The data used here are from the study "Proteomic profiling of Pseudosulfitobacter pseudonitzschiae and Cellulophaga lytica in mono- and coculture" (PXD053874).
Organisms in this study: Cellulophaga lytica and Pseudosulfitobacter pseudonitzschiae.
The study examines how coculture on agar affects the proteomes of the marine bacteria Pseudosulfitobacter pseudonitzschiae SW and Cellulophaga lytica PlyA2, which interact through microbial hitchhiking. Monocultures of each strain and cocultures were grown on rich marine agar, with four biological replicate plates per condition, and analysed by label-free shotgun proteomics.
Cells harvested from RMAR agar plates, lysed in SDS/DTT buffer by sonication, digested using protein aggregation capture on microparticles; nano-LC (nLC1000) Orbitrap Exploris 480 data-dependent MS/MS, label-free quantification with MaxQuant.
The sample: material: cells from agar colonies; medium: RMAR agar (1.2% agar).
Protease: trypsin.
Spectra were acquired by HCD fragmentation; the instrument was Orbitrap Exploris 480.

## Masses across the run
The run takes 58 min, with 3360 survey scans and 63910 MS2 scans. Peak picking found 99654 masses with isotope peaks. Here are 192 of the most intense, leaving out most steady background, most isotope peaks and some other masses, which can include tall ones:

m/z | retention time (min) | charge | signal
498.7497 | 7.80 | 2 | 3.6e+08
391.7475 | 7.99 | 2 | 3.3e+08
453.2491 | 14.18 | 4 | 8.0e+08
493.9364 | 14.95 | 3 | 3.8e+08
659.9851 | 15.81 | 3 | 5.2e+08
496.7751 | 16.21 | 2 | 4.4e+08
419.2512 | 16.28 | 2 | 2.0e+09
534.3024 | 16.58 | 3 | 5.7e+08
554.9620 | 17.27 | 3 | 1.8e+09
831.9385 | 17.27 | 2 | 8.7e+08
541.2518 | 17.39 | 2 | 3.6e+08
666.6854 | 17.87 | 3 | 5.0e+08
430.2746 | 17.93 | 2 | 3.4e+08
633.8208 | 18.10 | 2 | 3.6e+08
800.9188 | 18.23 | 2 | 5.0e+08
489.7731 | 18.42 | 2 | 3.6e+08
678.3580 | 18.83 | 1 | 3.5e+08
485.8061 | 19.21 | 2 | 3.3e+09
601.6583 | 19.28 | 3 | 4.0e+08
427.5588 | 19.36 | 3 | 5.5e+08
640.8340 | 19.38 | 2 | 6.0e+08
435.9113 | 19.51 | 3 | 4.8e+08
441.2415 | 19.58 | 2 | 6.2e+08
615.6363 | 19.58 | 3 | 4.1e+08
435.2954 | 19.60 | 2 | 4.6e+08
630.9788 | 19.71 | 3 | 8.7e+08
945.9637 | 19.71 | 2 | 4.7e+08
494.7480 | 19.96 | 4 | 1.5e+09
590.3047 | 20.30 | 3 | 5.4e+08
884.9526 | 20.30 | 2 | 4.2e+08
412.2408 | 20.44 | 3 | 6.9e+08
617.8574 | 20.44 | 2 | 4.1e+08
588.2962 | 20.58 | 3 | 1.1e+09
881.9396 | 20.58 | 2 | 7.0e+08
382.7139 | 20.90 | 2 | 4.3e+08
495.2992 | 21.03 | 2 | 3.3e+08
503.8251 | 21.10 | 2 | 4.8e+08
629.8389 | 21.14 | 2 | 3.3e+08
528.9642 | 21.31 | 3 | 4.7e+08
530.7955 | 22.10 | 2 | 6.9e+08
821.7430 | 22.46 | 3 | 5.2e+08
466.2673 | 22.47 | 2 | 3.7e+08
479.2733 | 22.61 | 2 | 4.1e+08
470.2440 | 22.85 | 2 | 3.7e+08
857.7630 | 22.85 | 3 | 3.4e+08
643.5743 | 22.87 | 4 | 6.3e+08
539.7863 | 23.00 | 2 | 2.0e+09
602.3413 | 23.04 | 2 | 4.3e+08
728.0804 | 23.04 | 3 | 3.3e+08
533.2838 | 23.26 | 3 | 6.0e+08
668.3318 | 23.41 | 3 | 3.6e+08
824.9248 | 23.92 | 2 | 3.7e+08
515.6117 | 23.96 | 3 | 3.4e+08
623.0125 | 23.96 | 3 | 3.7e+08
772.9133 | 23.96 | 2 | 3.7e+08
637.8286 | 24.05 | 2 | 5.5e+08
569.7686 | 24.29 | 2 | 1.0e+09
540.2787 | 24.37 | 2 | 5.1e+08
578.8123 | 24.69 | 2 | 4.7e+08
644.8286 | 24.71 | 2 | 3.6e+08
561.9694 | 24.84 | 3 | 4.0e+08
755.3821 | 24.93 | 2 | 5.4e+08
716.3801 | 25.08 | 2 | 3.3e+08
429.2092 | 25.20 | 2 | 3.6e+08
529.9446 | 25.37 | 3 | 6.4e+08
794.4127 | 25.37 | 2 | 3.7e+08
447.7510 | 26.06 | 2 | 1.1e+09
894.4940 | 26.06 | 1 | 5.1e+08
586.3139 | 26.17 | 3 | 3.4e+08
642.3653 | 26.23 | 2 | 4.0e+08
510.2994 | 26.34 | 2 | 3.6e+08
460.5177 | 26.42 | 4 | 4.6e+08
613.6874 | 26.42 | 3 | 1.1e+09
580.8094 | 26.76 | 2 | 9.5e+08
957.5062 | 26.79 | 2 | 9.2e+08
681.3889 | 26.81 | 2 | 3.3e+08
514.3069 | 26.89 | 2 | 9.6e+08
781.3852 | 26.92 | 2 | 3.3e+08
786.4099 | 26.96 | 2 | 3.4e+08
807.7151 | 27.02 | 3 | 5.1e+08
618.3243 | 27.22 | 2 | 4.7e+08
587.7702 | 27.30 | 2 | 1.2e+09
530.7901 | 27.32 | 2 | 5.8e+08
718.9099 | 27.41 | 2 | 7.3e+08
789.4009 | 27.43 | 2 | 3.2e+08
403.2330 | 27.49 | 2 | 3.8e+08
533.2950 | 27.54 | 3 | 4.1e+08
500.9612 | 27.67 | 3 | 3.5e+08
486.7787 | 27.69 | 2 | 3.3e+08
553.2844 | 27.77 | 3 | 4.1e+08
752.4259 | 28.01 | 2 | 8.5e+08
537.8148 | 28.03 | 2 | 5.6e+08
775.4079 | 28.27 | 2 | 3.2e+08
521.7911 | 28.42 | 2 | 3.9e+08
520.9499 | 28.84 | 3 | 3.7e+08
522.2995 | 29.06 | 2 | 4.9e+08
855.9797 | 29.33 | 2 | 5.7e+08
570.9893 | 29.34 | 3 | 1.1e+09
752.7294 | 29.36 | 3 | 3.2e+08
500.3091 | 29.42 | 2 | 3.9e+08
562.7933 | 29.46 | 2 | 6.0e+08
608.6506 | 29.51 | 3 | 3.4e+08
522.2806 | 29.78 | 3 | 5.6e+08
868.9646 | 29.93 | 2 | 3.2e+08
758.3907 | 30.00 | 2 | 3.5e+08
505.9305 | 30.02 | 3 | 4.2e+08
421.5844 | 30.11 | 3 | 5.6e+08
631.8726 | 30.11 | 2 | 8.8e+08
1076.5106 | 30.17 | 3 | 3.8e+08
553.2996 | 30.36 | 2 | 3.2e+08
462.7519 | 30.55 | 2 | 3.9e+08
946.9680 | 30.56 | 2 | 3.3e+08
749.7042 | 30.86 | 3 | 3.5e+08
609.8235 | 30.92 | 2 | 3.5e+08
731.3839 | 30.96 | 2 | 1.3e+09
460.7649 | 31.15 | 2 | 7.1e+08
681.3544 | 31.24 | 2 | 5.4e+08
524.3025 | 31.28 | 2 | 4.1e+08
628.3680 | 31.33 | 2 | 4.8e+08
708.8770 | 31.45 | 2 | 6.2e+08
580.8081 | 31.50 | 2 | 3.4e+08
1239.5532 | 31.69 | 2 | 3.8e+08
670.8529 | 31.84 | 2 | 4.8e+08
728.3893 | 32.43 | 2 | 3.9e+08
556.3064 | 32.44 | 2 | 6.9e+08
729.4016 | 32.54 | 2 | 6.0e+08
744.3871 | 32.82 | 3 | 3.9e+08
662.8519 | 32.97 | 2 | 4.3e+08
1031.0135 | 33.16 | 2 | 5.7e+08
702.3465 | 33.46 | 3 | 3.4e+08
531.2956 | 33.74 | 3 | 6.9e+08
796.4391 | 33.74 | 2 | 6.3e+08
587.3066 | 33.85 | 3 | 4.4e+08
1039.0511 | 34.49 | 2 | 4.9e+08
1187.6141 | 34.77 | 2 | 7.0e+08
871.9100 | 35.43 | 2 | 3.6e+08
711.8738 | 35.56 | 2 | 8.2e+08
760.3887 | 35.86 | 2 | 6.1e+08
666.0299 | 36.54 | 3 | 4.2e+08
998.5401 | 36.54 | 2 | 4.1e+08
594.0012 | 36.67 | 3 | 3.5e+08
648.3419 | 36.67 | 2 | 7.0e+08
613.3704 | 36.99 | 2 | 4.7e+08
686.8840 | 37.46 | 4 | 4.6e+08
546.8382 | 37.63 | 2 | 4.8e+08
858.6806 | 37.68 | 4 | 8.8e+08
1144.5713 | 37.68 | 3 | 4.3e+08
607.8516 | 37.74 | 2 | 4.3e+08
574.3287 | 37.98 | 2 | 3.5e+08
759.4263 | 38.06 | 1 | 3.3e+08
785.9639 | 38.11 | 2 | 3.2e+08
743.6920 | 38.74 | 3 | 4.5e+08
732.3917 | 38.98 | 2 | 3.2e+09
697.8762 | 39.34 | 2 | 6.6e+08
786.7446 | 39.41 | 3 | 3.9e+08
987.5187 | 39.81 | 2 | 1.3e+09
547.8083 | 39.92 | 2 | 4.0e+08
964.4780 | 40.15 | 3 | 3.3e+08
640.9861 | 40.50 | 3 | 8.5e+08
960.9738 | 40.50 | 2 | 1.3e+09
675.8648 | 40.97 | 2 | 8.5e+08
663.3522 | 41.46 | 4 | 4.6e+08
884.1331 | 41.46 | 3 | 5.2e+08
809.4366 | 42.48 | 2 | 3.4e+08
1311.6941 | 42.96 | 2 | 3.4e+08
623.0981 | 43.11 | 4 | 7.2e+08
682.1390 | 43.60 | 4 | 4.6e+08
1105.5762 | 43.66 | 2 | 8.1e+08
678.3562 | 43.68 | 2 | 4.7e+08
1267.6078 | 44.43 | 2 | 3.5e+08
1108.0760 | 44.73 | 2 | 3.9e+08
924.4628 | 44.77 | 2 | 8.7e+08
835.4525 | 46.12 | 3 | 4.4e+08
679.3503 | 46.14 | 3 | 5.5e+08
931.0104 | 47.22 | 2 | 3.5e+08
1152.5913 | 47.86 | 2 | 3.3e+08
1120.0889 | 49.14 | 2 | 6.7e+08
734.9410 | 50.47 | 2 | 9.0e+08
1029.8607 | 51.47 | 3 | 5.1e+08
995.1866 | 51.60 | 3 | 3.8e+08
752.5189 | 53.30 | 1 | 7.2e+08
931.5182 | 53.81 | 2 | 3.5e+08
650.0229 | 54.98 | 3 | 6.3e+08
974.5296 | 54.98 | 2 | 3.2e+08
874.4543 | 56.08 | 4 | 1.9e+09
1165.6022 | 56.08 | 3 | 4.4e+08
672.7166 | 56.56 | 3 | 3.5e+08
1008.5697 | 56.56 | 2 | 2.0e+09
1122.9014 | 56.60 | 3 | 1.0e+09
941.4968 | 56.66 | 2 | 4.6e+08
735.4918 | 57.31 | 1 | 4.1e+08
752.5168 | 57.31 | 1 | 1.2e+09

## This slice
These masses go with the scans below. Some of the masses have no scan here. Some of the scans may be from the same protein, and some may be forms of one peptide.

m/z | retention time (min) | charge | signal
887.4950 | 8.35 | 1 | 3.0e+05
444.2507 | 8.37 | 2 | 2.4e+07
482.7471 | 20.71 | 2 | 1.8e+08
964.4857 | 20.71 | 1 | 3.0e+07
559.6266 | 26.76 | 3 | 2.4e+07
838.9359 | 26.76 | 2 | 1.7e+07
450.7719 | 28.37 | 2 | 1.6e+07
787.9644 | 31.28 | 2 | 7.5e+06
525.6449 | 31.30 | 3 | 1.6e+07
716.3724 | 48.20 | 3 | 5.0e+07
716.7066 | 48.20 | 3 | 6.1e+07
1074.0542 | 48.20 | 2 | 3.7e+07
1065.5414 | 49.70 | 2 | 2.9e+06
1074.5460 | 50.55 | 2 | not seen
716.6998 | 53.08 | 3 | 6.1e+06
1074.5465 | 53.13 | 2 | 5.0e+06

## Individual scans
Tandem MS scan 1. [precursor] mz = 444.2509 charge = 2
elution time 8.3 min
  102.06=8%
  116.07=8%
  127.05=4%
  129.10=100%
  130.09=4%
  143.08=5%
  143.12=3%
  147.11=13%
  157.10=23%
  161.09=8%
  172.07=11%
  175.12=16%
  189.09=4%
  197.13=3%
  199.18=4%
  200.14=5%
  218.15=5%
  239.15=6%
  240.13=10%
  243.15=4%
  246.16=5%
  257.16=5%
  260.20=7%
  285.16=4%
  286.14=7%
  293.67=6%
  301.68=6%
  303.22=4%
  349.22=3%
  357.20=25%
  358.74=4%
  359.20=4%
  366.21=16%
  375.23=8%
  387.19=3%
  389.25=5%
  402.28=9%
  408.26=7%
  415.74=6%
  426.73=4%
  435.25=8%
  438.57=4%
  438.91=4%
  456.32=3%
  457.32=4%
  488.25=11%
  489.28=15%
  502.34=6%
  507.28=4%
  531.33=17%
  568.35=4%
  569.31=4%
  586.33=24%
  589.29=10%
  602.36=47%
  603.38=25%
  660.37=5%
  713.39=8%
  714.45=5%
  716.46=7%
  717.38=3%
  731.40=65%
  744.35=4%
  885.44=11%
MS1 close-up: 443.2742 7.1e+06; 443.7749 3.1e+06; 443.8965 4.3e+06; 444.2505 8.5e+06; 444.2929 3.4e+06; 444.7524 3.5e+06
First choice: GVEAEVKR
Assignment confidence: firm
Other contenders: -
Source protein: Dihydrolipoyllysine-residue succinyltransferase component of 2-oxoglutarate dehydrogenase complex (Celly_1821, F0RC10)
Matched peaks: 175.12 -> y1; 303.22 -> y2; 402.28 -> y3; 531.33 -> y4; 602.36 -> y5; 301.68 -> y5 2+; 731.40 -> y6; 366.21 -> y6 2+; 415.74 -> y7 2+; 157.10 -> b2; 286.14 -> b3; 713.39 -> b7; 257.16 -> y4-H2O 2+; 129.10 -> a2; 435.25 -> prec-H2O 2+; 102.06 -> E immonium
Looks chimeric with: GNITINKK [z=2] - 147.11 -> y1; 172.07 -> b2; 285.16 -> b3; 389.25 -> y3; 502.34 -> y4; 603.38 -> y5; 716.46 -> y6

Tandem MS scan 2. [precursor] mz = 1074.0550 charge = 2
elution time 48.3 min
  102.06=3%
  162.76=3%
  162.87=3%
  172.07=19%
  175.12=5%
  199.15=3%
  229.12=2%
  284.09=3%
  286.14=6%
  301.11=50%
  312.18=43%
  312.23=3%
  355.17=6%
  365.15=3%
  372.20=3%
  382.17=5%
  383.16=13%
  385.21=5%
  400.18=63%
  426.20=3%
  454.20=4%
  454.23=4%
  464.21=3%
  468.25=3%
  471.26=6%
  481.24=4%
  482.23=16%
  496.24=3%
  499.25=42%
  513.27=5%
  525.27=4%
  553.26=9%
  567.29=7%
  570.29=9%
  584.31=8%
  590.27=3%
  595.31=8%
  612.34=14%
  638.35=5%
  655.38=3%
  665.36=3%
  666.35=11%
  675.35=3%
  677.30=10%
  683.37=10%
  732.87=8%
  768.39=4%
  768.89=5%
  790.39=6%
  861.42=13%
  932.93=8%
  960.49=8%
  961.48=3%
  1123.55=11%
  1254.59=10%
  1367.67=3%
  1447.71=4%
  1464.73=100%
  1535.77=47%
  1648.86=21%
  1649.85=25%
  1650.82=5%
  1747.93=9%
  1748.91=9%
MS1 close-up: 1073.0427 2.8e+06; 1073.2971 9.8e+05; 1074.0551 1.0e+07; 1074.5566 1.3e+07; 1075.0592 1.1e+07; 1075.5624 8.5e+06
First choice: NGEVVIAPIMYVALSYDHR
Assignment confidence: firm
Other contenders: -
Source protein: Dihydrolipoyllysine-residue succinyltransferase component of 2-oxoglutarate dehydrogenase complex (Celly_1821, F0RC10)
Matched peaks: 175.12 -> y1; 312.18 -> y2; 590.27 -> y4; 677.30 -> y5; 790.39 -> y6; 861.42 -> y7; 960.49 -> y8; 1123.55 -> y9; 1254.59 -> y10; 1367.67 -> y11; 1464.73 -> y12; 732.87 -> y12 2+; 1535.77 -> y13; 768.39 -> y13 2+; 1648.86 -> y14; 1747.93 -> y15; 172.07 -> b2; 301.11 -> b3; 400.18 -> b4; 499.25 -> b5; 612.34 -> b6; 683.37 -> b7; 1447.71 -> y12-NH3; 284.09 -> b3-NH3; 382.17 -> b4-H2O; 383.16 -> b4-NH3; 481.24 -> b5-H2O; 482.23 -> b5-NH3; 595.31 -> b6-NH3; 665.36 -> b7-H2O; 666.35 -> b7-NH3; 655.38 -> a7; 199.15 -> int VV; 229.12 -> int EV; 286.14 -> int GEV; 312.23 -> int VVI; 385.21 -> int GEVV; 675.35 -> int PIMYVA; 102.06 -> E immonium; 768.89 -> y13 2+ M+1; 1649.85 -> y14 M+1

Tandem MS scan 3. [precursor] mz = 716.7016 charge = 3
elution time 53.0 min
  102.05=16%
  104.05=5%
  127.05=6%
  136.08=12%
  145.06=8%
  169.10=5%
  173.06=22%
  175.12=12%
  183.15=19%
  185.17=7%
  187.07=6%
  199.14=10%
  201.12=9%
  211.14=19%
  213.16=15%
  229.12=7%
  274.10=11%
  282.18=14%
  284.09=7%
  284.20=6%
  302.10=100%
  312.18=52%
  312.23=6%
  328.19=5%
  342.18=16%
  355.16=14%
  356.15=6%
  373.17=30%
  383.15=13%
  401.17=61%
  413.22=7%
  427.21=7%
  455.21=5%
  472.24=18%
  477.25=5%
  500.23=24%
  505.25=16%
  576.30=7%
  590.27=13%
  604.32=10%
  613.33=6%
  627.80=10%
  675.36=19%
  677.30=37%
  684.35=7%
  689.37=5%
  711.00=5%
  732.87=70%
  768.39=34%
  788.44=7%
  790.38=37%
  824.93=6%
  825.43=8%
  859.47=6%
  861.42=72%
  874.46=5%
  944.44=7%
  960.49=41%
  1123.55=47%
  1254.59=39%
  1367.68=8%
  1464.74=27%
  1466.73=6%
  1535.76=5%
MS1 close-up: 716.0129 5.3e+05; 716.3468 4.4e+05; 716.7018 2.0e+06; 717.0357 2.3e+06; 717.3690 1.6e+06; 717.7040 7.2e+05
Relative to scan 2, this peptide measures about 0.99 Da heavier. Shared peaks include scan 2's y8, y9, y10, y11, y12, y12 2+, y13 and y13 2+. Moved by the same mass: scan 2's b2 to 173.06, b3 to 302.10, b4 to 401.17, b5 to 500.23, b6 to 613.33.
First choice: N[Deamidated]GEVVIAPIMYVALSYDHR
Assignment confidence: firm
Other contenders: -
Source protein: Dihydrolipoyllysine-residue succinyltransferase component of 2-oxoglutarate dehydrogenase complex (Celly_1821, F0RC10)
Matched peaks: 175.12 -> y1; 312.18 -> y2; 427.21 -> y3; 590.27 -> y4; 677.30 -> y5; 790.38 -> y6; 861.42 -> y7; 960.49 -> y8; 1123.55 -> y9; 1254.59 -> y10; 627.80 -> y10 2+; 1367.68 -> y11; 1464.74 -> y12; 732.87 -> y12 2+; 1535.76 -> y13; 768.39 -> y13 2+; 824.93 -> y14 2+; 874.46 -> y15 2+; 173.06 -> b2; 302.10 -> b3; 401.17 -> b4; 500.23 -> b5; 613.33 -> b6; 684.35 -> b7; 472.24 -> y8-NH3 2+; 284.09 -> b3-H2O; 383.15 -> b4-H2O; 145.06 -> a2; 274.10 -> a3; 373.17 -> a4; 169.10 -> int AP; 183.15 -> int PI-CO; 185.17 -> int VI-CO; 187.07 -> int GE; 199.14 -> int VV; 201.12 -> int LS; 211.14 -> int PI; 213.16 -> int VI; 229.12 -> int EV; 282.18 -> int IAP; 284.20 -> int VIA; 312.23 -> int VVI; 328.19 -> int EVV; 413.22 -> int APIM; 505.25 -> int PIMY; 604.32 -> int PIMYV; 675.36 -> int PIMYVA; 102.05 -> E immonium; 104.05 -> M immonium; 136.08 -> Y immonium; 825.43 -> y14 2+ M+1

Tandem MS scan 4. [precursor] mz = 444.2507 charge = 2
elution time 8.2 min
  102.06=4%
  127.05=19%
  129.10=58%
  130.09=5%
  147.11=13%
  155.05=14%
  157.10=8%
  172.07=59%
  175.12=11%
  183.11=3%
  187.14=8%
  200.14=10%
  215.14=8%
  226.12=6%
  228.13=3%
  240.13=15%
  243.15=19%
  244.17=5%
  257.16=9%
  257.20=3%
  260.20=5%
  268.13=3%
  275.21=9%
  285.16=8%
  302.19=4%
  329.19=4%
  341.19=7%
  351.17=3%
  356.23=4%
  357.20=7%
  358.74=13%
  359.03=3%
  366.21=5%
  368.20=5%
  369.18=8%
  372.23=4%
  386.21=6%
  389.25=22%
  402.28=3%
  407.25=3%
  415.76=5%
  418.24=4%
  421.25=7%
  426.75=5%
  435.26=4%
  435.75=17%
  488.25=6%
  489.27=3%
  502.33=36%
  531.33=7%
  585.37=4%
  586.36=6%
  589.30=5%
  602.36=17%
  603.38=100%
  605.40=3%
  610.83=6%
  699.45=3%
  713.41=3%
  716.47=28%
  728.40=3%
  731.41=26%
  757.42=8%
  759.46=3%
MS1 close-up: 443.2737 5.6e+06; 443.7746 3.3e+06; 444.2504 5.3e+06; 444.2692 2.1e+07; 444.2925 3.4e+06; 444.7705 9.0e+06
Same precursor as scan 1 and at about the same time. Recurring here: that scan's b2, y1, y3, y4, y5, y6 and y6 2+.
First choice: GVEAEVKR
Assignment confidence: good
Other contenders: -
Source protein: Dihydrolipoyllysine-residue succinyltransferase component of 2-oxoglutarate dehydrogenase complex (Celly_1821, F0RC10)
Matched peaks: 175.12 -> y1; 402.28 -> y3; 531.33 -> y4; 602.36 -> y5; 731.41 -> y6; 366.21 -> y6 2+; 157.10 -> b2; 257.16 -> y4-H2O 2+; 713.41 -> y6-H2O; 357.20 -> y6-H2O 2+; 268.13 -> b3-H2O; 129.10 -> a2; 102.06 -> E immonium
Looks chimeric with: GNITINKK [z=2] - 147.11 -> y1; 172.07 -> b2; 275.21 -> y2; 285.16 -> b3; 389.25 -> y3; 502.33 -> y4; 603.38 -> y5; 716.47 -> y6

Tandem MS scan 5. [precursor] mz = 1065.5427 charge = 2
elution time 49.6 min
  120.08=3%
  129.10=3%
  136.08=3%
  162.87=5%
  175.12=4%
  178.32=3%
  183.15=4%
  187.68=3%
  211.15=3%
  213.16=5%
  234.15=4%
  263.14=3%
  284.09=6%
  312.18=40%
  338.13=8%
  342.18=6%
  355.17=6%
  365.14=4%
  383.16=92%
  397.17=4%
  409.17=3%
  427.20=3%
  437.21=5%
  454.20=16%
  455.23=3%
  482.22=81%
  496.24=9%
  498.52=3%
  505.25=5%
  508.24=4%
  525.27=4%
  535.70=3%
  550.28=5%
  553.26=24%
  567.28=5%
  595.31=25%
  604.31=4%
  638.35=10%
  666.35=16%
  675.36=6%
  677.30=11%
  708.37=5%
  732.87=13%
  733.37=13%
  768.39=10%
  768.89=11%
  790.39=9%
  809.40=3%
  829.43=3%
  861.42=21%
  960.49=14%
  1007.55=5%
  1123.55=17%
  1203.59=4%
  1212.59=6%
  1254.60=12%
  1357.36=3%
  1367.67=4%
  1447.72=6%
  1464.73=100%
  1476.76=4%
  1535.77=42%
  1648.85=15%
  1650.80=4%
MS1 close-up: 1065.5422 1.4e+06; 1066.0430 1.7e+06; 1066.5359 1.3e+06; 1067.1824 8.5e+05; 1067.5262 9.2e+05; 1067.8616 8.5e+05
Relative to scan 2, the neutral mass is about 17.02 Da lighter. The peaks in common include scan 2's y9, y10, y11, y12, y12 2+, y13, y13 2+ and y14. Moved by the same mass: that scan's b3 to 284.09, b4 to 383.16, b5 to 482.22, b6 to 595.31, b7 to 666.35.
First choice: N[Ammonia-loss]GEVVIAPIMYVALSYDHR
Assignment confidence: fair
Other contenders: -
Source protein: Dihydrolipoyllysine-residue succinyltransferase component of 2-oxoglutarate dehydrogenase complex (Celly_1821, F0RC10), if the peptide is right
Matched peaks: 175.12 -> y1; 312.18 -> y2; 427.20 -> y3; 677.30 -> y5; 790.39 -> y6; 861.42 -> y7; 960.49 -> y8; 1123.55 -> y9; 1254.60 -> y10; 1367.67 -> y11; 1464.73 -> y12; 732.87 -> y12 2+; 1535.77 -> y13; 768.39 -> y13 2+; 1648.85 -> y14; 284.09 -> b3; 383.16 -> b4; 482.22 -> b5; 595.31 -> b6; 666.35 -> b7; 1447.72 -> y12-NH3; 365.14 -> b4-H2O; 638.35 -> a7; 183.15 -> int PI-CO; 211.15 -> int PI; 213.16 -> int VI; 263.14 -> int YV; 342.18 -> int PIM; 505.25 -> int PIMY; 136.08 -> Y immonium; 733.37 -> y12 2+ M+1; 768.89 -> y13 2+ M+1

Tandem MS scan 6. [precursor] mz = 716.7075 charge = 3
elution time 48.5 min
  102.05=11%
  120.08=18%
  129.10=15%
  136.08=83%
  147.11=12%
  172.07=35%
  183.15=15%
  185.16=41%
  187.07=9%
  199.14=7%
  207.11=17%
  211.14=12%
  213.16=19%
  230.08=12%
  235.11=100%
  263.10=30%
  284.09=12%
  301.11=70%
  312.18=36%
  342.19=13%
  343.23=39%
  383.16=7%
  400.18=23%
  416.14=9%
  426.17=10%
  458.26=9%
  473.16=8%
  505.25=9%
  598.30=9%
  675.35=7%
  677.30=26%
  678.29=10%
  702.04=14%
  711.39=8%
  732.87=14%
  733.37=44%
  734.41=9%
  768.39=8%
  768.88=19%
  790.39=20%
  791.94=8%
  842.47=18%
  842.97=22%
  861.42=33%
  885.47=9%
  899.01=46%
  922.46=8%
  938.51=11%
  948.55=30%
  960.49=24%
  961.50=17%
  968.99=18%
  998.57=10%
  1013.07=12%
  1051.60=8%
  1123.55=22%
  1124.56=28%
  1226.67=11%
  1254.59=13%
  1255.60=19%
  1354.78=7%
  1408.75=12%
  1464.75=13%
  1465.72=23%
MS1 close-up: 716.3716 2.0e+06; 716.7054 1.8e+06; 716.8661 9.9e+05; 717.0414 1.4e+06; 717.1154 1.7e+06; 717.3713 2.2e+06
First choice: NGEVVIAPIMYVALSYDHR isolated at M+1
Assignment confidence: firm
Other contenders: -
Source protein: Dihydrolipoyllysine-residue succinyltransferase component of 2-oxoglutarate dehydrogenase complex (Celly_1821, F0RC10)
Matched peaks: 312.18 -> y2; 677.30 -> y5; 790.39 -> y6; 861.42 -> y7; 960.49 -> y8; 1123.55 -> y9; 1254.59 -> y10; 1464.75 -> y12; 732.87 -> y12 2+; 768.39 -> y13 2+; 172.07 -> b2; 301.11 -> b3; 400.18 -> b4; 675.35 -> y11-H2O 2+; 284.09 -> b3-NH3; 383.16 -> b4-NH3; 342.19 -> int PIM; 505.25 -> int PIMY; 102.05 -> E immonium; 136.08 -> Y immonium; 733.37 -> y12 2+ M+1; 768.88 -> y13 2+ M+1; 1124.56 -> y9 M+1; 1255.60 -> y10 M+1

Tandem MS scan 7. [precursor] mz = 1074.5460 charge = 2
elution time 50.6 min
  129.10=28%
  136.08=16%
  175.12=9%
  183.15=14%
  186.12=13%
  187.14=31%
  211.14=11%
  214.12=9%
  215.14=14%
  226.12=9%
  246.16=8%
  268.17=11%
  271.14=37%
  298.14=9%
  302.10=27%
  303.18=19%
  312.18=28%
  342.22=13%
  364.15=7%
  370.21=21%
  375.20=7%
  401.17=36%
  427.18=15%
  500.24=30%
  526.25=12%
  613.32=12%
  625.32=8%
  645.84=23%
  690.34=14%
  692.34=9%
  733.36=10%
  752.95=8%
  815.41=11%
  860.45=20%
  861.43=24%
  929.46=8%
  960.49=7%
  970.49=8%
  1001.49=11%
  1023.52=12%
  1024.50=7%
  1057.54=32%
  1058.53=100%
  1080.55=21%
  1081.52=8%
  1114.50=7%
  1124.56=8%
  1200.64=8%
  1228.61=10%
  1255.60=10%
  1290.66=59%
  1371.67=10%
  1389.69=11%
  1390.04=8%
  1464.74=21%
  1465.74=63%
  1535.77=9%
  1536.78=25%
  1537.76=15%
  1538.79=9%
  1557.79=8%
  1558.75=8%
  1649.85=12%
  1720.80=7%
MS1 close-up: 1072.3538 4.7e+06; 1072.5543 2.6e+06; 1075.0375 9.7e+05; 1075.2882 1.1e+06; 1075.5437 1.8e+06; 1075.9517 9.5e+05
Same neutral mass as scan 3, at another charge, but 2 min earlier. Recurring here: that scan's b5, b6, y1, y2, y7, y8, y12 and y13.
First choice: N[Deamidated]GEVVIAPIMYVALSYDHR
Assignment confidence: firm
Other contenders: -
Source protein: Dihydrolipoyllysine-residue succinyltransferase component of 2-oxoglutarate dehydrogenase complex (Celly_1821, F0RC10)
Matched peaks: 175.12 -> y1; 312.18 -> y2; 861.43 -> y7; 960.49 -> y8; 1464.74 -> y12; 1535.77 -> y13; 302.10 -> b3; 401.17 -> b4; 500.24 -> b5; 613.32 -> b6; 136.08 -> Y immonium

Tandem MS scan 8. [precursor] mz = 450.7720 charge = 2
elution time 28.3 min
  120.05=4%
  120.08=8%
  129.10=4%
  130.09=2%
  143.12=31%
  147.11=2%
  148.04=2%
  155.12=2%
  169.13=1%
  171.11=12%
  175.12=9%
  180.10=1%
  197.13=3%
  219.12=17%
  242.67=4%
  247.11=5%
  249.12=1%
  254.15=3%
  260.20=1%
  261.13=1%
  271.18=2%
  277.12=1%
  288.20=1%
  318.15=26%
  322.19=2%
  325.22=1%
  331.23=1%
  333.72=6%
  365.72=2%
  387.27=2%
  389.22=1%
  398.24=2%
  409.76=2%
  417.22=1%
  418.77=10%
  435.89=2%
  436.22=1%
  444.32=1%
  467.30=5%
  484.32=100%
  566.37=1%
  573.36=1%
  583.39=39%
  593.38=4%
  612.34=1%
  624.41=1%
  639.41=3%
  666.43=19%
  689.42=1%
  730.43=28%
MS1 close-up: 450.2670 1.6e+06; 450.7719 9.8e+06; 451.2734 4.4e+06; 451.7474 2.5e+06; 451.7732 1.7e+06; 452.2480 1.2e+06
First choice: GLM[Oxidation]VPVIR
Assignment confidence: firm
Other contenders: -
Source protein: Dihydrolipoyllysine-residue succinyltransferase component of 2-oxoglutarate dehydrogenase complex (Celly_1821, F0RC10)
Matched peaks: 175.12 -> y1; 288.20 -> y2; 387.27 -> y3; 484.32 -> y4; 242.67 -> y4 2+; 583.39 -> y5; 730.43 -> y6; 365.72 -> y6 2+; 171.11 -> b2; 318.15 -> b3; 417.22 -> b4; 271.18 -> y2-NH3; 467.30 -> y4-NH3; 566.37 -> y5-NH3; 666.43 -> y6-CH4SO; 333.72 -> y6-CH4SO 2+; 254.15 -> b3-CH4SO; 143.12 -> a2; 389.22 -> a4; 418.77 -> prec-CH4SO 2+; 169.13 -> int VP-CO; 197.13 -> int VP; 219.12 -> int M[Oxidation]V-CO; 247.11 -> int M[Oxidation]V; 261.13 -> int LM[Oxidation]

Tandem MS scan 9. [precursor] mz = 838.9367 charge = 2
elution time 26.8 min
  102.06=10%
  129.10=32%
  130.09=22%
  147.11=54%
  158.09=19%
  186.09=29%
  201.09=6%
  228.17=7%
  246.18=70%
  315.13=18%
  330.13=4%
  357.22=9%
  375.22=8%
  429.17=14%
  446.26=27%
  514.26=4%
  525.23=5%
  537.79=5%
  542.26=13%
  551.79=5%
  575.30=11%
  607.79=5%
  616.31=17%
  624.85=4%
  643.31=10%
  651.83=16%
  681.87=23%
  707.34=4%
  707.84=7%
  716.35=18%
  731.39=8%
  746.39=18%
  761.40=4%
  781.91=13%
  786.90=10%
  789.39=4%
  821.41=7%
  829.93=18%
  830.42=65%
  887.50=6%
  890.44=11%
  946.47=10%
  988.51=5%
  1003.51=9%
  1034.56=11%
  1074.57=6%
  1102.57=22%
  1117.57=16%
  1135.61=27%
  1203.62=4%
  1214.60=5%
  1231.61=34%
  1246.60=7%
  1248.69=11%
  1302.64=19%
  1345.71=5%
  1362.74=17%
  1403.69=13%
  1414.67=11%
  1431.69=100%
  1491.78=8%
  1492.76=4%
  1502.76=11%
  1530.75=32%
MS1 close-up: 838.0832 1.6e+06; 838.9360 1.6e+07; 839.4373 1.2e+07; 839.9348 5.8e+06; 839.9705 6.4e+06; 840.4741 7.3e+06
First choice: NAENLTFRGVEAEVK
Assignment confidence: firm
Other contenders: -
Source protein: Dihydrolipoyllysine-residue succinyltransferase component of 2-oxoglutarate dehydrogenase complex (Celly_1821, F0RC10)
Matched peaks: 147.11 -> y1; 246.18 -> y2; 375.22 -> y3; 446.26 -> y4; 575.30 -> y5; 731.39 -> y7; 887.50 -> y8; 1034.56 -> y9; 1135.61 -> y10; 1248.69 -> y11; 624.85 -> y11 2+; 1362.74 -> y12; 681.87 -> y12 2+; 1491.78 -> y13; 746.39 -> y13 2+; 781.91 -> y14 2+; 186.09 -> b2; 315.13 -> b3; 429.17 -> b4; 542.26 -> b5; 643.31 -> b6; 946.47 -> b8; 1102.57 -> b10; 551.79 -> b10 2+; 1231.61 -> b11; 616.31 -> b11 2+; 1302.64 -> b12; 651.83 -> b12 2+; 1431.69 -> b13; 716.35 -> b13 2+; 1530.75 -> b14; 129.10 -> y1-H2O; 130.09 -> y1-NH3; 228.17 -> y2-H2O; 357.22 -> y3-H2O; 1345.71 -> y12-NH3; 525.23 -> b5-NH3; 607.79 -> b11-NH3 2+; 1414.67 -> b13-NH3; 707.34 -> b13-H2O 2+; 707.84 -> b13-NH3 2+; 158.09 -> a2; 514.26 -> a5; 1074.57 -> a10; 1203.62 -> a11; 1403.69 -> a13; 1502.76 -> a14; 829.93 -> prec-H2O 2+; 830.42 -> prec-NH3 2+; 201.09 -> int AE; 330.13 -> int EAE; 102.06 -> E immonium

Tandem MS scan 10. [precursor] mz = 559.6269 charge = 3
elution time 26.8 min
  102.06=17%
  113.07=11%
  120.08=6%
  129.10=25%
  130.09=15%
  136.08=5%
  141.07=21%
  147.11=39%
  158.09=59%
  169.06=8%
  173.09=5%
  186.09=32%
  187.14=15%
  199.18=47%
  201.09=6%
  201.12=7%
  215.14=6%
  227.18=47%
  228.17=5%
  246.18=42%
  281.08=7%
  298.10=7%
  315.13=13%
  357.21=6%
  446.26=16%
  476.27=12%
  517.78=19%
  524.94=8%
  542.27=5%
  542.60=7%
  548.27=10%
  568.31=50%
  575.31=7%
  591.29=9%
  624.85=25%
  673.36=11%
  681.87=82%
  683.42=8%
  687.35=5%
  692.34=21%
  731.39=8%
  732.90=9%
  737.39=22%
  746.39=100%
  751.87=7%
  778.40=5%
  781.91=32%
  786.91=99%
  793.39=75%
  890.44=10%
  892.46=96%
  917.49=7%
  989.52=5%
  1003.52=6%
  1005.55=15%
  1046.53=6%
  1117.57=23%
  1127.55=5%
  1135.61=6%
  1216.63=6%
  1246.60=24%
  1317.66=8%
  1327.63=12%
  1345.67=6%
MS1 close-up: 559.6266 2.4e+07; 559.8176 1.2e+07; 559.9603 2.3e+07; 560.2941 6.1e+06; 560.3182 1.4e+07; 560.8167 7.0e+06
The same neutral mass as scan 9, in a different charge state and at about the same time. The peaks in common include that scan's y4, y5, y7, y10, y11 2+, y12 2+, y13 2+ and y14 2+.
First choice: NAENLTFRGVEAEVK
Assignment confidence: firm
Other contenders: -
Source protein: Dihydrolipoyllysine-residue succinyltransferase component of 2-oxoglutarate dehydrogenase complex (Celly_1821, F0RC10)
Matched peaks: 147.11 -> y1; 246.18 -> y2; 446.26 -> y4; 575.31 -> y5; 731.39 -> y7; 517.78 -> y9 2+; 1135.61 -> y10; 568.31 -> y10 2+; 624.85 -> y11 2+; 681.87 -> y12 2+; 746.39 -> y13 2+; 781.91 -> y14 2+; 186.09 -> b2; 315.13 -> b3; 129.10 -> y1-H2O; 130.09 -> y1-NH3; 357.21 -> y3-H2O; 673.36 -> y12-NH3 2+; 737.39 -> y13-H2O 2+; 169.06 -> b2-NH3; 298.10 -> b3-NH3; 158.09 -> a2; 173.09 -> int AE-CO; 187.14 -> int LT-CO; 201.09 -> int AE; 215.14 -> int LT; 102.06 -> E immonium; 120.08 -> F immonium

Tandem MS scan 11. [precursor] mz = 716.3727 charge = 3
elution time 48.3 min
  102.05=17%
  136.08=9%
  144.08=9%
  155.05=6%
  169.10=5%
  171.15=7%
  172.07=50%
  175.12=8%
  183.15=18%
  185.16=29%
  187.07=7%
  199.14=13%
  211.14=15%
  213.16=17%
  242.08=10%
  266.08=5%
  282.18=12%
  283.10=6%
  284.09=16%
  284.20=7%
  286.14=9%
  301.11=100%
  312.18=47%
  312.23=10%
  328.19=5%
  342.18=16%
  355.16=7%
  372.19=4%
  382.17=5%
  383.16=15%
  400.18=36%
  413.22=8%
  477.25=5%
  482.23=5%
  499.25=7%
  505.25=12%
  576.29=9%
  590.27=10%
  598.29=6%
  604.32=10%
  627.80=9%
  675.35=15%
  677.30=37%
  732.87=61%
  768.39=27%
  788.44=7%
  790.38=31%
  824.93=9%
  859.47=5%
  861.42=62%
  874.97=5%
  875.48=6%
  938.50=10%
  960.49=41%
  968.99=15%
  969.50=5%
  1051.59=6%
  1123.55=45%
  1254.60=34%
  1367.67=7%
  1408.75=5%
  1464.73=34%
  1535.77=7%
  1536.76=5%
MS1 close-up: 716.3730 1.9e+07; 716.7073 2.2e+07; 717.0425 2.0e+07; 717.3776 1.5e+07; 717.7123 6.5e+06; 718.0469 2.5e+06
Same neutral mass as scan 2, at another charge and at about the same time. The peaks in common include that scan's y8, y9, y10, y11, y12, y12 2+, y13 and y13 2+.
First choice: NGEVVIAPIMYVALSYDHR
Assignment confidence: firm
Other contenders: -
Source protein: Dihydrolipoyllysine-residue succinyltransferase component of 2-oxoglutarate dehydrogenase complex (Celly_1821, F0RC10)
Matched peaks: 175.12 -> y1; 312.18 -> y2; 590.27 -> y4; 677.30 -> y5; 790.38 -> y6; 861.42 -> y7; 960.49 -> y8; 1123.55 -> y9; 1254.60 -> y10; 627.80 -> y10 2+; 1367.67 -> y11; 1464.73 -> y12; 732.87 -> y12 2+; 1535.77 -> y13; 768.39 -> y13 2+; 824.93 -> y14 2+; 172.07 -> b2; 301.11 -> b3; 400.18 -> b4; 499.25 -> b5; 155.05 -> b2-NH3; 283.10 -> b3-H2O; 284.09 -> b3-NH3; 382.17 -> b4-H2O; 383.16 -> b4-NH3; 482.23 -> b5-NH3; 144.08 -> a2; 372.19 -> a4; 169.10 -> int AP; 171.15 -> int VV-CO; 183.15 -> int PI-CO; 185.16 -> int VI-CO; 187.07 -> int GE; 199.14 -> int VV; 211.14 -> int PI; 213.16 -> int VI; 282.18 -> int IAP; 284.20 -> int VIA; 286.14 -> int GEV; 312.23 -> int VVI; 328.19 -> int EVV; 342.18 -> int PIM; 413.22 -> int APIM; 505.25 -> int PIMY; 604.32 -> int PIMYV; 675.35 -> int PIMYVA; 102.05 -> E immonium; 136.08 -> Y immonium

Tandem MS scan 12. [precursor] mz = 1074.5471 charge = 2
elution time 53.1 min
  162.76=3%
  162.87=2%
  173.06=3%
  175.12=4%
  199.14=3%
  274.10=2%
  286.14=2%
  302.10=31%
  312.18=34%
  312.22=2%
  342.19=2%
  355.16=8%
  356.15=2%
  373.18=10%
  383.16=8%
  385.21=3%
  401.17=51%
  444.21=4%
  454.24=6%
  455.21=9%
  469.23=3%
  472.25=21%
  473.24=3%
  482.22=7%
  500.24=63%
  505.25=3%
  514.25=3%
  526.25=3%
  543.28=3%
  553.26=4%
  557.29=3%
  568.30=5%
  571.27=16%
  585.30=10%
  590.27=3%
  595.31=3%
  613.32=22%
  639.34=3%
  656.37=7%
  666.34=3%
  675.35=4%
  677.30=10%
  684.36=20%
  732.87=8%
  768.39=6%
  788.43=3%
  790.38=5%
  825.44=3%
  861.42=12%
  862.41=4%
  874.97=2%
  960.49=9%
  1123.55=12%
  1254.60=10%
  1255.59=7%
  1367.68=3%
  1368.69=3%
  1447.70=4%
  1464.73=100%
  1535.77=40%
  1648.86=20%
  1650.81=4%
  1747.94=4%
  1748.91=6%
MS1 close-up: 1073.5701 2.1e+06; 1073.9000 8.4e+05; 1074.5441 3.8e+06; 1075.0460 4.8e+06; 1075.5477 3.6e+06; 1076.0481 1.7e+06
Same precursor as scan 7, but 3 min later. Shared peaks include that scan's b5, b6, y1, y2, y7, y8, y12 and y13.
First choice: N[Deamidated]GEVVIAPIMYVALSYDHR
Assignment confidence: firm
Other contenders: -
Source protein: Dihydrolipoyllysine-residue succinyltransferase component of 2-oxoglutarate dehydrogenase complex (Celly_1821, F0RC10)
Matched peaks: 175.12 -> y1; 312.18 -> y2; 590.27 -> y4; 677.30 -> y5; 790.38 -> y6; 861.42 -> y7; 960.49 -> y8; 1123.55 -> y9; 1254.60 -> y10; 1367.68 -> y11; 1464.73 -> y12; 732.87 -> y12 2+; 1535.77 -> y13; 768.39 -> y13 2+; 1648.86 -> y14; 173.06 -> b2; 302.10 -> b3; 401.17 -> b4; 500.24 -> b5; 613.32 -> b6; 684.36 -> b7; 1447.70 -> y12-NH3; 383.16 -> b4-H2O; 482.22 -> b5-H2O; 595.31 -> b6-H2O; 666.34 -> b7-H2O; 274.10 -> a3; 656.37 -> a7; 199.14 -> int VV; 286.14 -> int GEV; 342.19 -> int PIM; 385.21 -> int GEVV; 505.25 -> int PIMY; 675.35 -> int PIMYVA; 1368.69 -> y11 M+1

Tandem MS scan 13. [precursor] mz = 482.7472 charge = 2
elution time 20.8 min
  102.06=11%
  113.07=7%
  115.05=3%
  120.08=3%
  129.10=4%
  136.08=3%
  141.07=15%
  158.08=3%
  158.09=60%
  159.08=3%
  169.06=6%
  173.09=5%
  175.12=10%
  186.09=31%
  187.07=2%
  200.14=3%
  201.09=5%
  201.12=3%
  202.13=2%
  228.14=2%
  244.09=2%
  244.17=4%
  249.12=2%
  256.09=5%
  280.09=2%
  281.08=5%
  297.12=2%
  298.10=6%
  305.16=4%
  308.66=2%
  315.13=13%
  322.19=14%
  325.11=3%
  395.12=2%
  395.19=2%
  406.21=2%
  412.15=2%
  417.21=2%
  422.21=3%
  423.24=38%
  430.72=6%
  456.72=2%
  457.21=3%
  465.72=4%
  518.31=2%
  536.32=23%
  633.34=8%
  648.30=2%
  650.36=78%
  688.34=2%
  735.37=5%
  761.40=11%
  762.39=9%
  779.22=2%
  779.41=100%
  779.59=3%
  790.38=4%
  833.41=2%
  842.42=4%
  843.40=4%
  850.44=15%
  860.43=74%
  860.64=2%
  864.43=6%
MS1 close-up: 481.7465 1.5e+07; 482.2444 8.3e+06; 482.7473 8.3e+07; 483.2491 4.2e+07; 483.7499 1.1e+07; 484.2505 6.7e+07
Compared with scan 9, the neutral mass is about 712.38 Da lighter. The peaks in common include that scan's b2 and b3. Moved by the same mass: that scan's y8 to 175.12 (y1 here), y9 to 322.19 (y2 here), y10 to 423.24 (y3 here), y11 to 536.32 (y4 here), y12 to 650.36 (y5 here).
First choice: NAENLTFR
Assignment confidence: firm
Other contenders: -
Source protein: Dihydrolipoyllysine-residue succinyltransferase component of 2-oxoglutarate dehydrogenase complex (Celly_1821, F0RC10)
Matched peaks: 175.12 -> y1; 322.19 -> y2; 423.24 -> y3; 536.32 -> y4; 650.36 -> y5; 779.41 -> y6; 850.44 -> y7; 186.09 -> b2; 315.13 -> b3; 790.38 -> b7; 305.16 -> y2-NH3; 406.21 -> y3-NH3; 518.31 -> y4-H2O; 633.34 -> y5-NH3; 761.40 -> y6-H2O; 833.41 -> y7-NH3; 417.21 -> y7-NH3 2+; 169.06 -> b2-NH3; 297.12 -> b3-H2O; 298.10 -> b3-NH3; 412.15 -> b4-NH3; 158.09 -> a2; 173.09 -> int AE-CO; 200.14 -> int NL-CO; 201.09 -> int AE; 228.14 -> int NL; 244.09 -> int EN; 249.12 -> int TF; 102.06 -> E immonium; 120.08 -> F immonium

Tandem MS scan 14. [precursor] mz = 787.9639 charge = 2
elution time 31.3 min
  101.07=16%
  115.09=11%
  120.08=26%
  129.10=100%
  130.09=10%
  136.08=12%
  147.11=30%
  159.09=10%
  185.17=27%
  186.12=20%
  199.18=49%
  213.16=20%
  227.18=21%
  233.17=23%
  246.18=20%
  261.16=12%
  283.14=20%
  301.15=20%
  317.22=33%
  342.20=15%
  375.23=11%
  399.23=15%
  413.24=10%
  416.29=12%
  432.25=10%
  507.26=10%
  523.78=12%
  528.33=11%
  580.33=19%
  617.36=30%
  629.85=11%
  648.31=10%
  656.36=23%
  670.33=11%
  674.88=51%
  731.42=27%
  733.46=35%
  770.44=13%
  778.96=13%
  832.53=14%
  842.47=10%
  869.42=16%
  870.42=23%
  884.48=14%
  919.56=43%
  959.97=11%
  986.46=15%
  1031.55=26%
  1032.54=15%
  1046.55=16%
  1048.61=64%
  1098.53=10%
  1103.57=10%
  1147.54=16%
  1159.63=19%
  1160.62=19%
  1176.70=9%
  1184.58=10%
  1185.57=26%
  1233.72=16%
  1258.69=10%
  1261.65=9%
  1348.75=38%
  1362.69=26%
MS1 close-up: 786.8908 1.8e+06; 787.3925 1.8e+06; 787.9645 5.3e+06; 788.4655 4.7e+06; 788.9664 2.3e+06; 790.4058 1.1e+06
First choice: IIDGKESVGFLVAVK
Assignment confidence: firm
Other contenders: -
Source protein: Dihydrolipoyllysine-residue succinyltransferase component of 2-oxoglutarate dehydrogenase complex (Celly_1821, F0RC10)
Matched peaks: 147.11 -> y1; 246.18 -> y2; 317.22 -> y3; 416.29 -> y4; 733.46 -> y7; 832.53 -> y8; 919.56 -> y9; 1048.61 -> y10; 1176.70 -> y11; 1233.72 -> y12; 617.36 -> y12 2+; 1348.75 -> y13; 674.88 -> y13 2+; 731.42 -> y14 2+; 227.18 -> b2; 342.20 -> b3; 399.23 -> b4; 656.36 -> b6; 842.47 -> b8; 1046.55 -> b10; 523.78 -> b10 2+; 1159.63 -> b11; 580.33 -> b11 2+; 1258.69 -> b12; 629.85 -> b12 2+; 129.10 -> y1-H2O; 130.09 -> y1-NH3; 199.18 -> a2; 778.96 -> prec-H2O 2+; 185.17 -> int LV-CO; 186.12 -> int GK; 213.16 -> int LV; 233.17 -> int FL-CO; 261.16 -> int FL; 301.15 -> int DGK; 120.08 -> F immonium

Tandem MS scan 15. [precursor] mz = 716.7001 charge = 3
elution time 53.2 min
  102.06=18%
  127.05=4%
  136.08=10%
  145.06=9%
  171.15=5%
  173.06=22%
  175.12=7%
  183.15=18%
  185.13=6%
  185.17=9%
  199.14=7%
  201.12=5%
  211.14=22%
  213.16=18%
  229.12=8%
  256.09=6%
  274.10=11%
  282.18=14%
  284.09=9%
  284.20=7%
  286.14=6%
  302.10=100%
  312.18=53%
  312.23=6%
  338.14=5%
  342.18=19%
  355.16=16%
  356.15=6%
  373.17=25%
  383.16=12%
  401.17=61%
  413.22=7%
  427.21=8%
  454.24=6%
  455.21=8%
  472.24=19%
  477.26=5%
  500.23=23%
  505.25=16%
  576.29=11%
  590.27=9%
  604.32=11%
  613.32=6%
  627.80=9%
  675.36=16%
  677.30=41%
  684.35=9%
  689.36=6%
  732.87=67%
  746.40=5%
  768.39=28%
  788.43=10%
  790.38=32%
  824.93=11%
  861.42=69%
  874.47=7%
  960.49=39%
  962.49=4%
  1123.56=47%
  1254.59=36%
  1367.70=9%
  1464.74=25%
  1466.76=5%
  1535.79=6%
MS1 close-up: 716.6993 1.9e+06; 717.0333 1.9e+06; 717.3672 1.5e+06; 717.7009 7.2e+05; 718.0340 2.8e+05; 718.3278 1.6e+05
Same neutral mass as scan 7, at another charge, but 3 min later. Recurring here: that scan's b5, b6, y1, y2, y7, y8, y12 and y13.
First choice: N[Deamidated]GEVVIAPIMYVALSYDHR
Assignment confidence: firm
Other contenders: -
Source protein: Dihydrolipoyllysine-residue succinyltransferase component of 2-oxoglutarate dehydrogenase complex (Celly_1821, F0RC10)
Matched peaks: 175.12 -> y1; 312.18 -> y2; 427.21 -> y3; 590.27 -> y4; 677.30 -> y5; 790.38 -> y6; 861.42 -> y7; 960.49 -> y8; 1123.56 -> y9; 1254.59 -> y10; 627.80 -> y10 2+; 1367.70 -> y11; 1464.74 -> y12; 732.87 -> y12 2+; 1535.79 -> y13; 768.39 -> y13 2+; 824.93 -> y14 2+; 874.47 -> y15 2+; 173.06 -> b2; 302.10 -> b3; 401.17 -> b4; 500.23 -> b5; 613.32 -> b6; 684.35 -> b7; 472.24 -> y8-NH3 2+; 284.09 -> b3-H2O; 383.16 -> b4-H2O; 145.06 -> a2; 274.10 -> a3; 373.17 -> a4; 171.15 -> int VV-CO; 183.15 -> int PI-CO; 185.13 -> int IA; 185.17 -> int VI-CO; 199.14 -> int VV; 201.12 -> int LS; 211.14 -> int PI; 213.16 -> int VI; 229.12 -> int EV; 282.18 -> int IAP; 284.20 -> int VIA; 286.14 -> int GEV; 342.18 -> int PIM; 413.22 -> int APIM; 505.25 -> int PIMY; 604.32 -> int PIMYV; 675.36 -> int PIMYVA; 102.06 -> E immonium; 136.08 -> Y immonium

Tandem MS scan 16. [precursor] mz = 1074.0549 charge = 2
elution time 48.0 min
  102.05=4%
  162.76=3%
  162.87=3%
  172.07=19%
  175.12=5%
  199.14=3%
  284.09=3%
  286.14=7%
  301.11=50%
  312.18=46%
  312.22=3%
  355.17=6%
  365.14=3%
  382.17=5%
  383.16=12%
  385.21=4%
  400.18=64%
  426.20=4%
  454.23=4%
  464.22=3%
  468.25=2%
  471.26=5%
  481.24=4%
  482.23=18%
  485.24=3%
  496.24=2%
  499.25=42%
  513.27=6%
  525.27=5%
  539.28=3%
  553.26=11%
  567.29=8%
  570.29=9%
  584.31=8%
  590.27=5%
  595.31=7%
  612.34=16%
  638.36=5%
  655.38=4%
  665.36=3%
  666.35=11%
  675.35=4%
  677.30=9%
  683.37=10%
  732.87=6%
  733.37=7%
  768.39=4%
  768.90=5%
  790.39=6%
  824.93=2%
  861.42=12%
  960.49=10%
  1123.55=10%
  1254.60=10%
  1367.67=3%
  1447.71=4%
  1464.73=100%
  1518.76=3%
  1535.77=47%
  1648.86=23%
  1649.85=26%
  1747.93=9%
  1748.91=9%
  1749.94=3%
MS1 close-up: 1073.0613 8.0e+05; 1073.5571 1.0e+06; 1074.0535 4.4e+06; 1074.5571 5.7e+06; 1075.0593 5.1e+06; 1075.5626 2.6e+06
Same precursor as scan 2 and at about the same time. Recurring here: scan 2's y10, y11, y12, y12 2+, y13, y13 2+, y14 and y15.
First choice: NGEVVIAPIMYVALSYDHR
Assignment confidence: firm
Other contenders: -
Source protein: Dihydrolipoyllysine-residue succinyltransferase component of 2-oxoglutarate dehydrogenase complex (Celly_1821, F0RC10)
Matched peaks: 175.12 -> y1; 312.18 -> y2; 590.27 -> y4; 677.30 -> y5; 790.39 -> y6; 861.42 -> y7; 960.49 -> y8; 1123.55 -> y9; 1254.60 -> y10; 1367.67 -> y11; 1464.73 -> y12; 732.87 -> y12 2+; 1535.77 -> y13; 768.39 -> y13 2+; 1648.86 -> y14; 824.93 -> y14 2+; 1747.93 -> y15; 172.07 -> b2; 301.11 -> b3; 400.18 -> b4; 499.25 -> b5; 612.34 -> b6; 683.37 -> b7; 1447.71 -> y12-NH3; 1518.76 -> y13-NH3; 284.09 -> b3-NH3; 382.17 -> b4-H2O; 383.16 -> b4-NH3; 481.24 -> b5-H2O; 482.23 -> b5-NH3; 595.31 -> b6-NH3; 665.36 -> b7-H2O; 666.35 -> b7-NH3; 655.38 -> a7; 199.14 -> int VV; 286.14 -> int GEV; 385.21 -> int GEVV; 675.35 -> int PIMYVA; 102.05 -> E immonium; 733.37 -> y12 2+ M+1

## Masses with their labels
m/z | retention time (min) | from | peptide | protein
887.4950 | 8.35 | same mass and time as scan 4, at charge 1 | GVEAEVKR | Dihydrolipoyllysine-residue succinyltransferase component of 2-oxoglutarate dehydrogenase complex (F0RC10)
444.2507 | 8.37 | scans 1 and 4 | GVEAEVKR | Dihydrolipoyllysine-residue succinyltransferase component of 2-oxoglutarate dehydrogenase complex (F0RC10)
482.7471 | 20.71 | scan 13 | NAENLTFR | Dihydrolipoyllysine-residue succinyltransferase component of 2-oxoglutarate dehydrogenase complex (F0RC10)
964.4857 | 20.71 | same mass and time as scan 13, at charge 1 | NAENLTFR | Dihydrolipoyllysine-residue succinyltransferase component of 2-oxoglutarate dehydrogenase complex (F0RC10)
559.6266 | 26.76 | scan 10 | NAENLTFRGVEAEVK | Dihydrolipoyllysine-residue succinyltransferase component of 2-oxoglutarate dehydrogenase complex (F0RC10)
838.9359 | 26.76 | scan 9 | NAENLTFRGVEAEVK | Dihydrolipoyllysine-residue succinyltransferase component of 2-oxoglutarate dehydrogenase complex (F0RC10)
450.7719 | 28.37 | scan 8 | GLM[Oxidation]VPVIR | Dihydrolipoyllysine-residue succinyltransferase component of 2-oxoglutarate dehydrogenase complex (F0RC10)
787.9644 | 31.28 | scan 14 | IIDGKESVGFLVAVK | Dihydrolipoyllysine-residue succinyltransferase component of 2-oxoglutarate dehydrogenase complex (F0RC10)
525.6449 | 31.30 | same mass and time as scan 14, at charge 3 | IIDGKESVGFLVAVK | Dihydrolipoyllysine-residue succinyltransferase component of 2-oxoglutarate dehydrogenase complex (F0RC10)
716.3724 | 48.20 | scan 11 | NGEVVIAPIMYVALSYDHR | Dihydrolipoyllysine-residue succinyltransferase component of 2-oxoglutarate dehydrogenase complex (F0RC10)
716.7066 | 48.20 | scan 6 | NGEVVIAPIMYVALSYDHR isolated at M+1 | Dihydrolipoyllysine-residue succinyltransferase component of 2-oxoglutarate dehydrogenase complex (F0RC10)
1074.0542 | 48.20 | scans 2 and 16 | NGEVVIAPIMYVALSYDHR | Dihydrolipoyllysine-residue succinyltransferase component of 2-oxoglutarate dehydrogenase complex (F0RC10)
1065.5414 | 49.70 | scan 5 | N[Ammonia-loss]GEVVIAPIMYVALSYDHR (uncertain) | Dihydrolipoyllysine-residue succinyltransferase component of 2-oxoglutarate dehydrogenase complex (F0RC10), if the peptide is right
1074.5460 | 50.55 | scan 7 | N[Deamidated]GEVVIAPIMYVALSYDHR | Dihydrolipoyllysine-residue succinyltransferase component of 2-oxoglutarate dehydrogenase complex (F0RC10)
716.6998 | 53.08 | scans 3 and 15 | N[Deamidated]GEVVIAPIMYVALSYDHR | Dihydrolipoyllysine-residue succinyltransferase component of 2-oxoglutarate dehydrogenase complex (F0RC10)
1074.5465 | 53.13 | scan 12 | N[Deamidated]GEVVIAPIMYVALSYDHR | Dihydrolipoyllysine-residue succinyltransferase component of 2-oxoglutarate dehydrogenase complex (F0RC10)

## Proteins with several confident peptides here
- Scans 1, 2, 3, 4, 6, 7, 8, 9, 10, 11, 12, 13, 14, 15 and 16: 6 peptides of Dihydrolipoyllysine-residue succinyltransferase component of 2-oxoglutarate dehydrogenase complex (Celly_1821, F0RC10). These scans cover residues 271-294 and 352-385 of its 406 residues. Scan 5 may belong here too.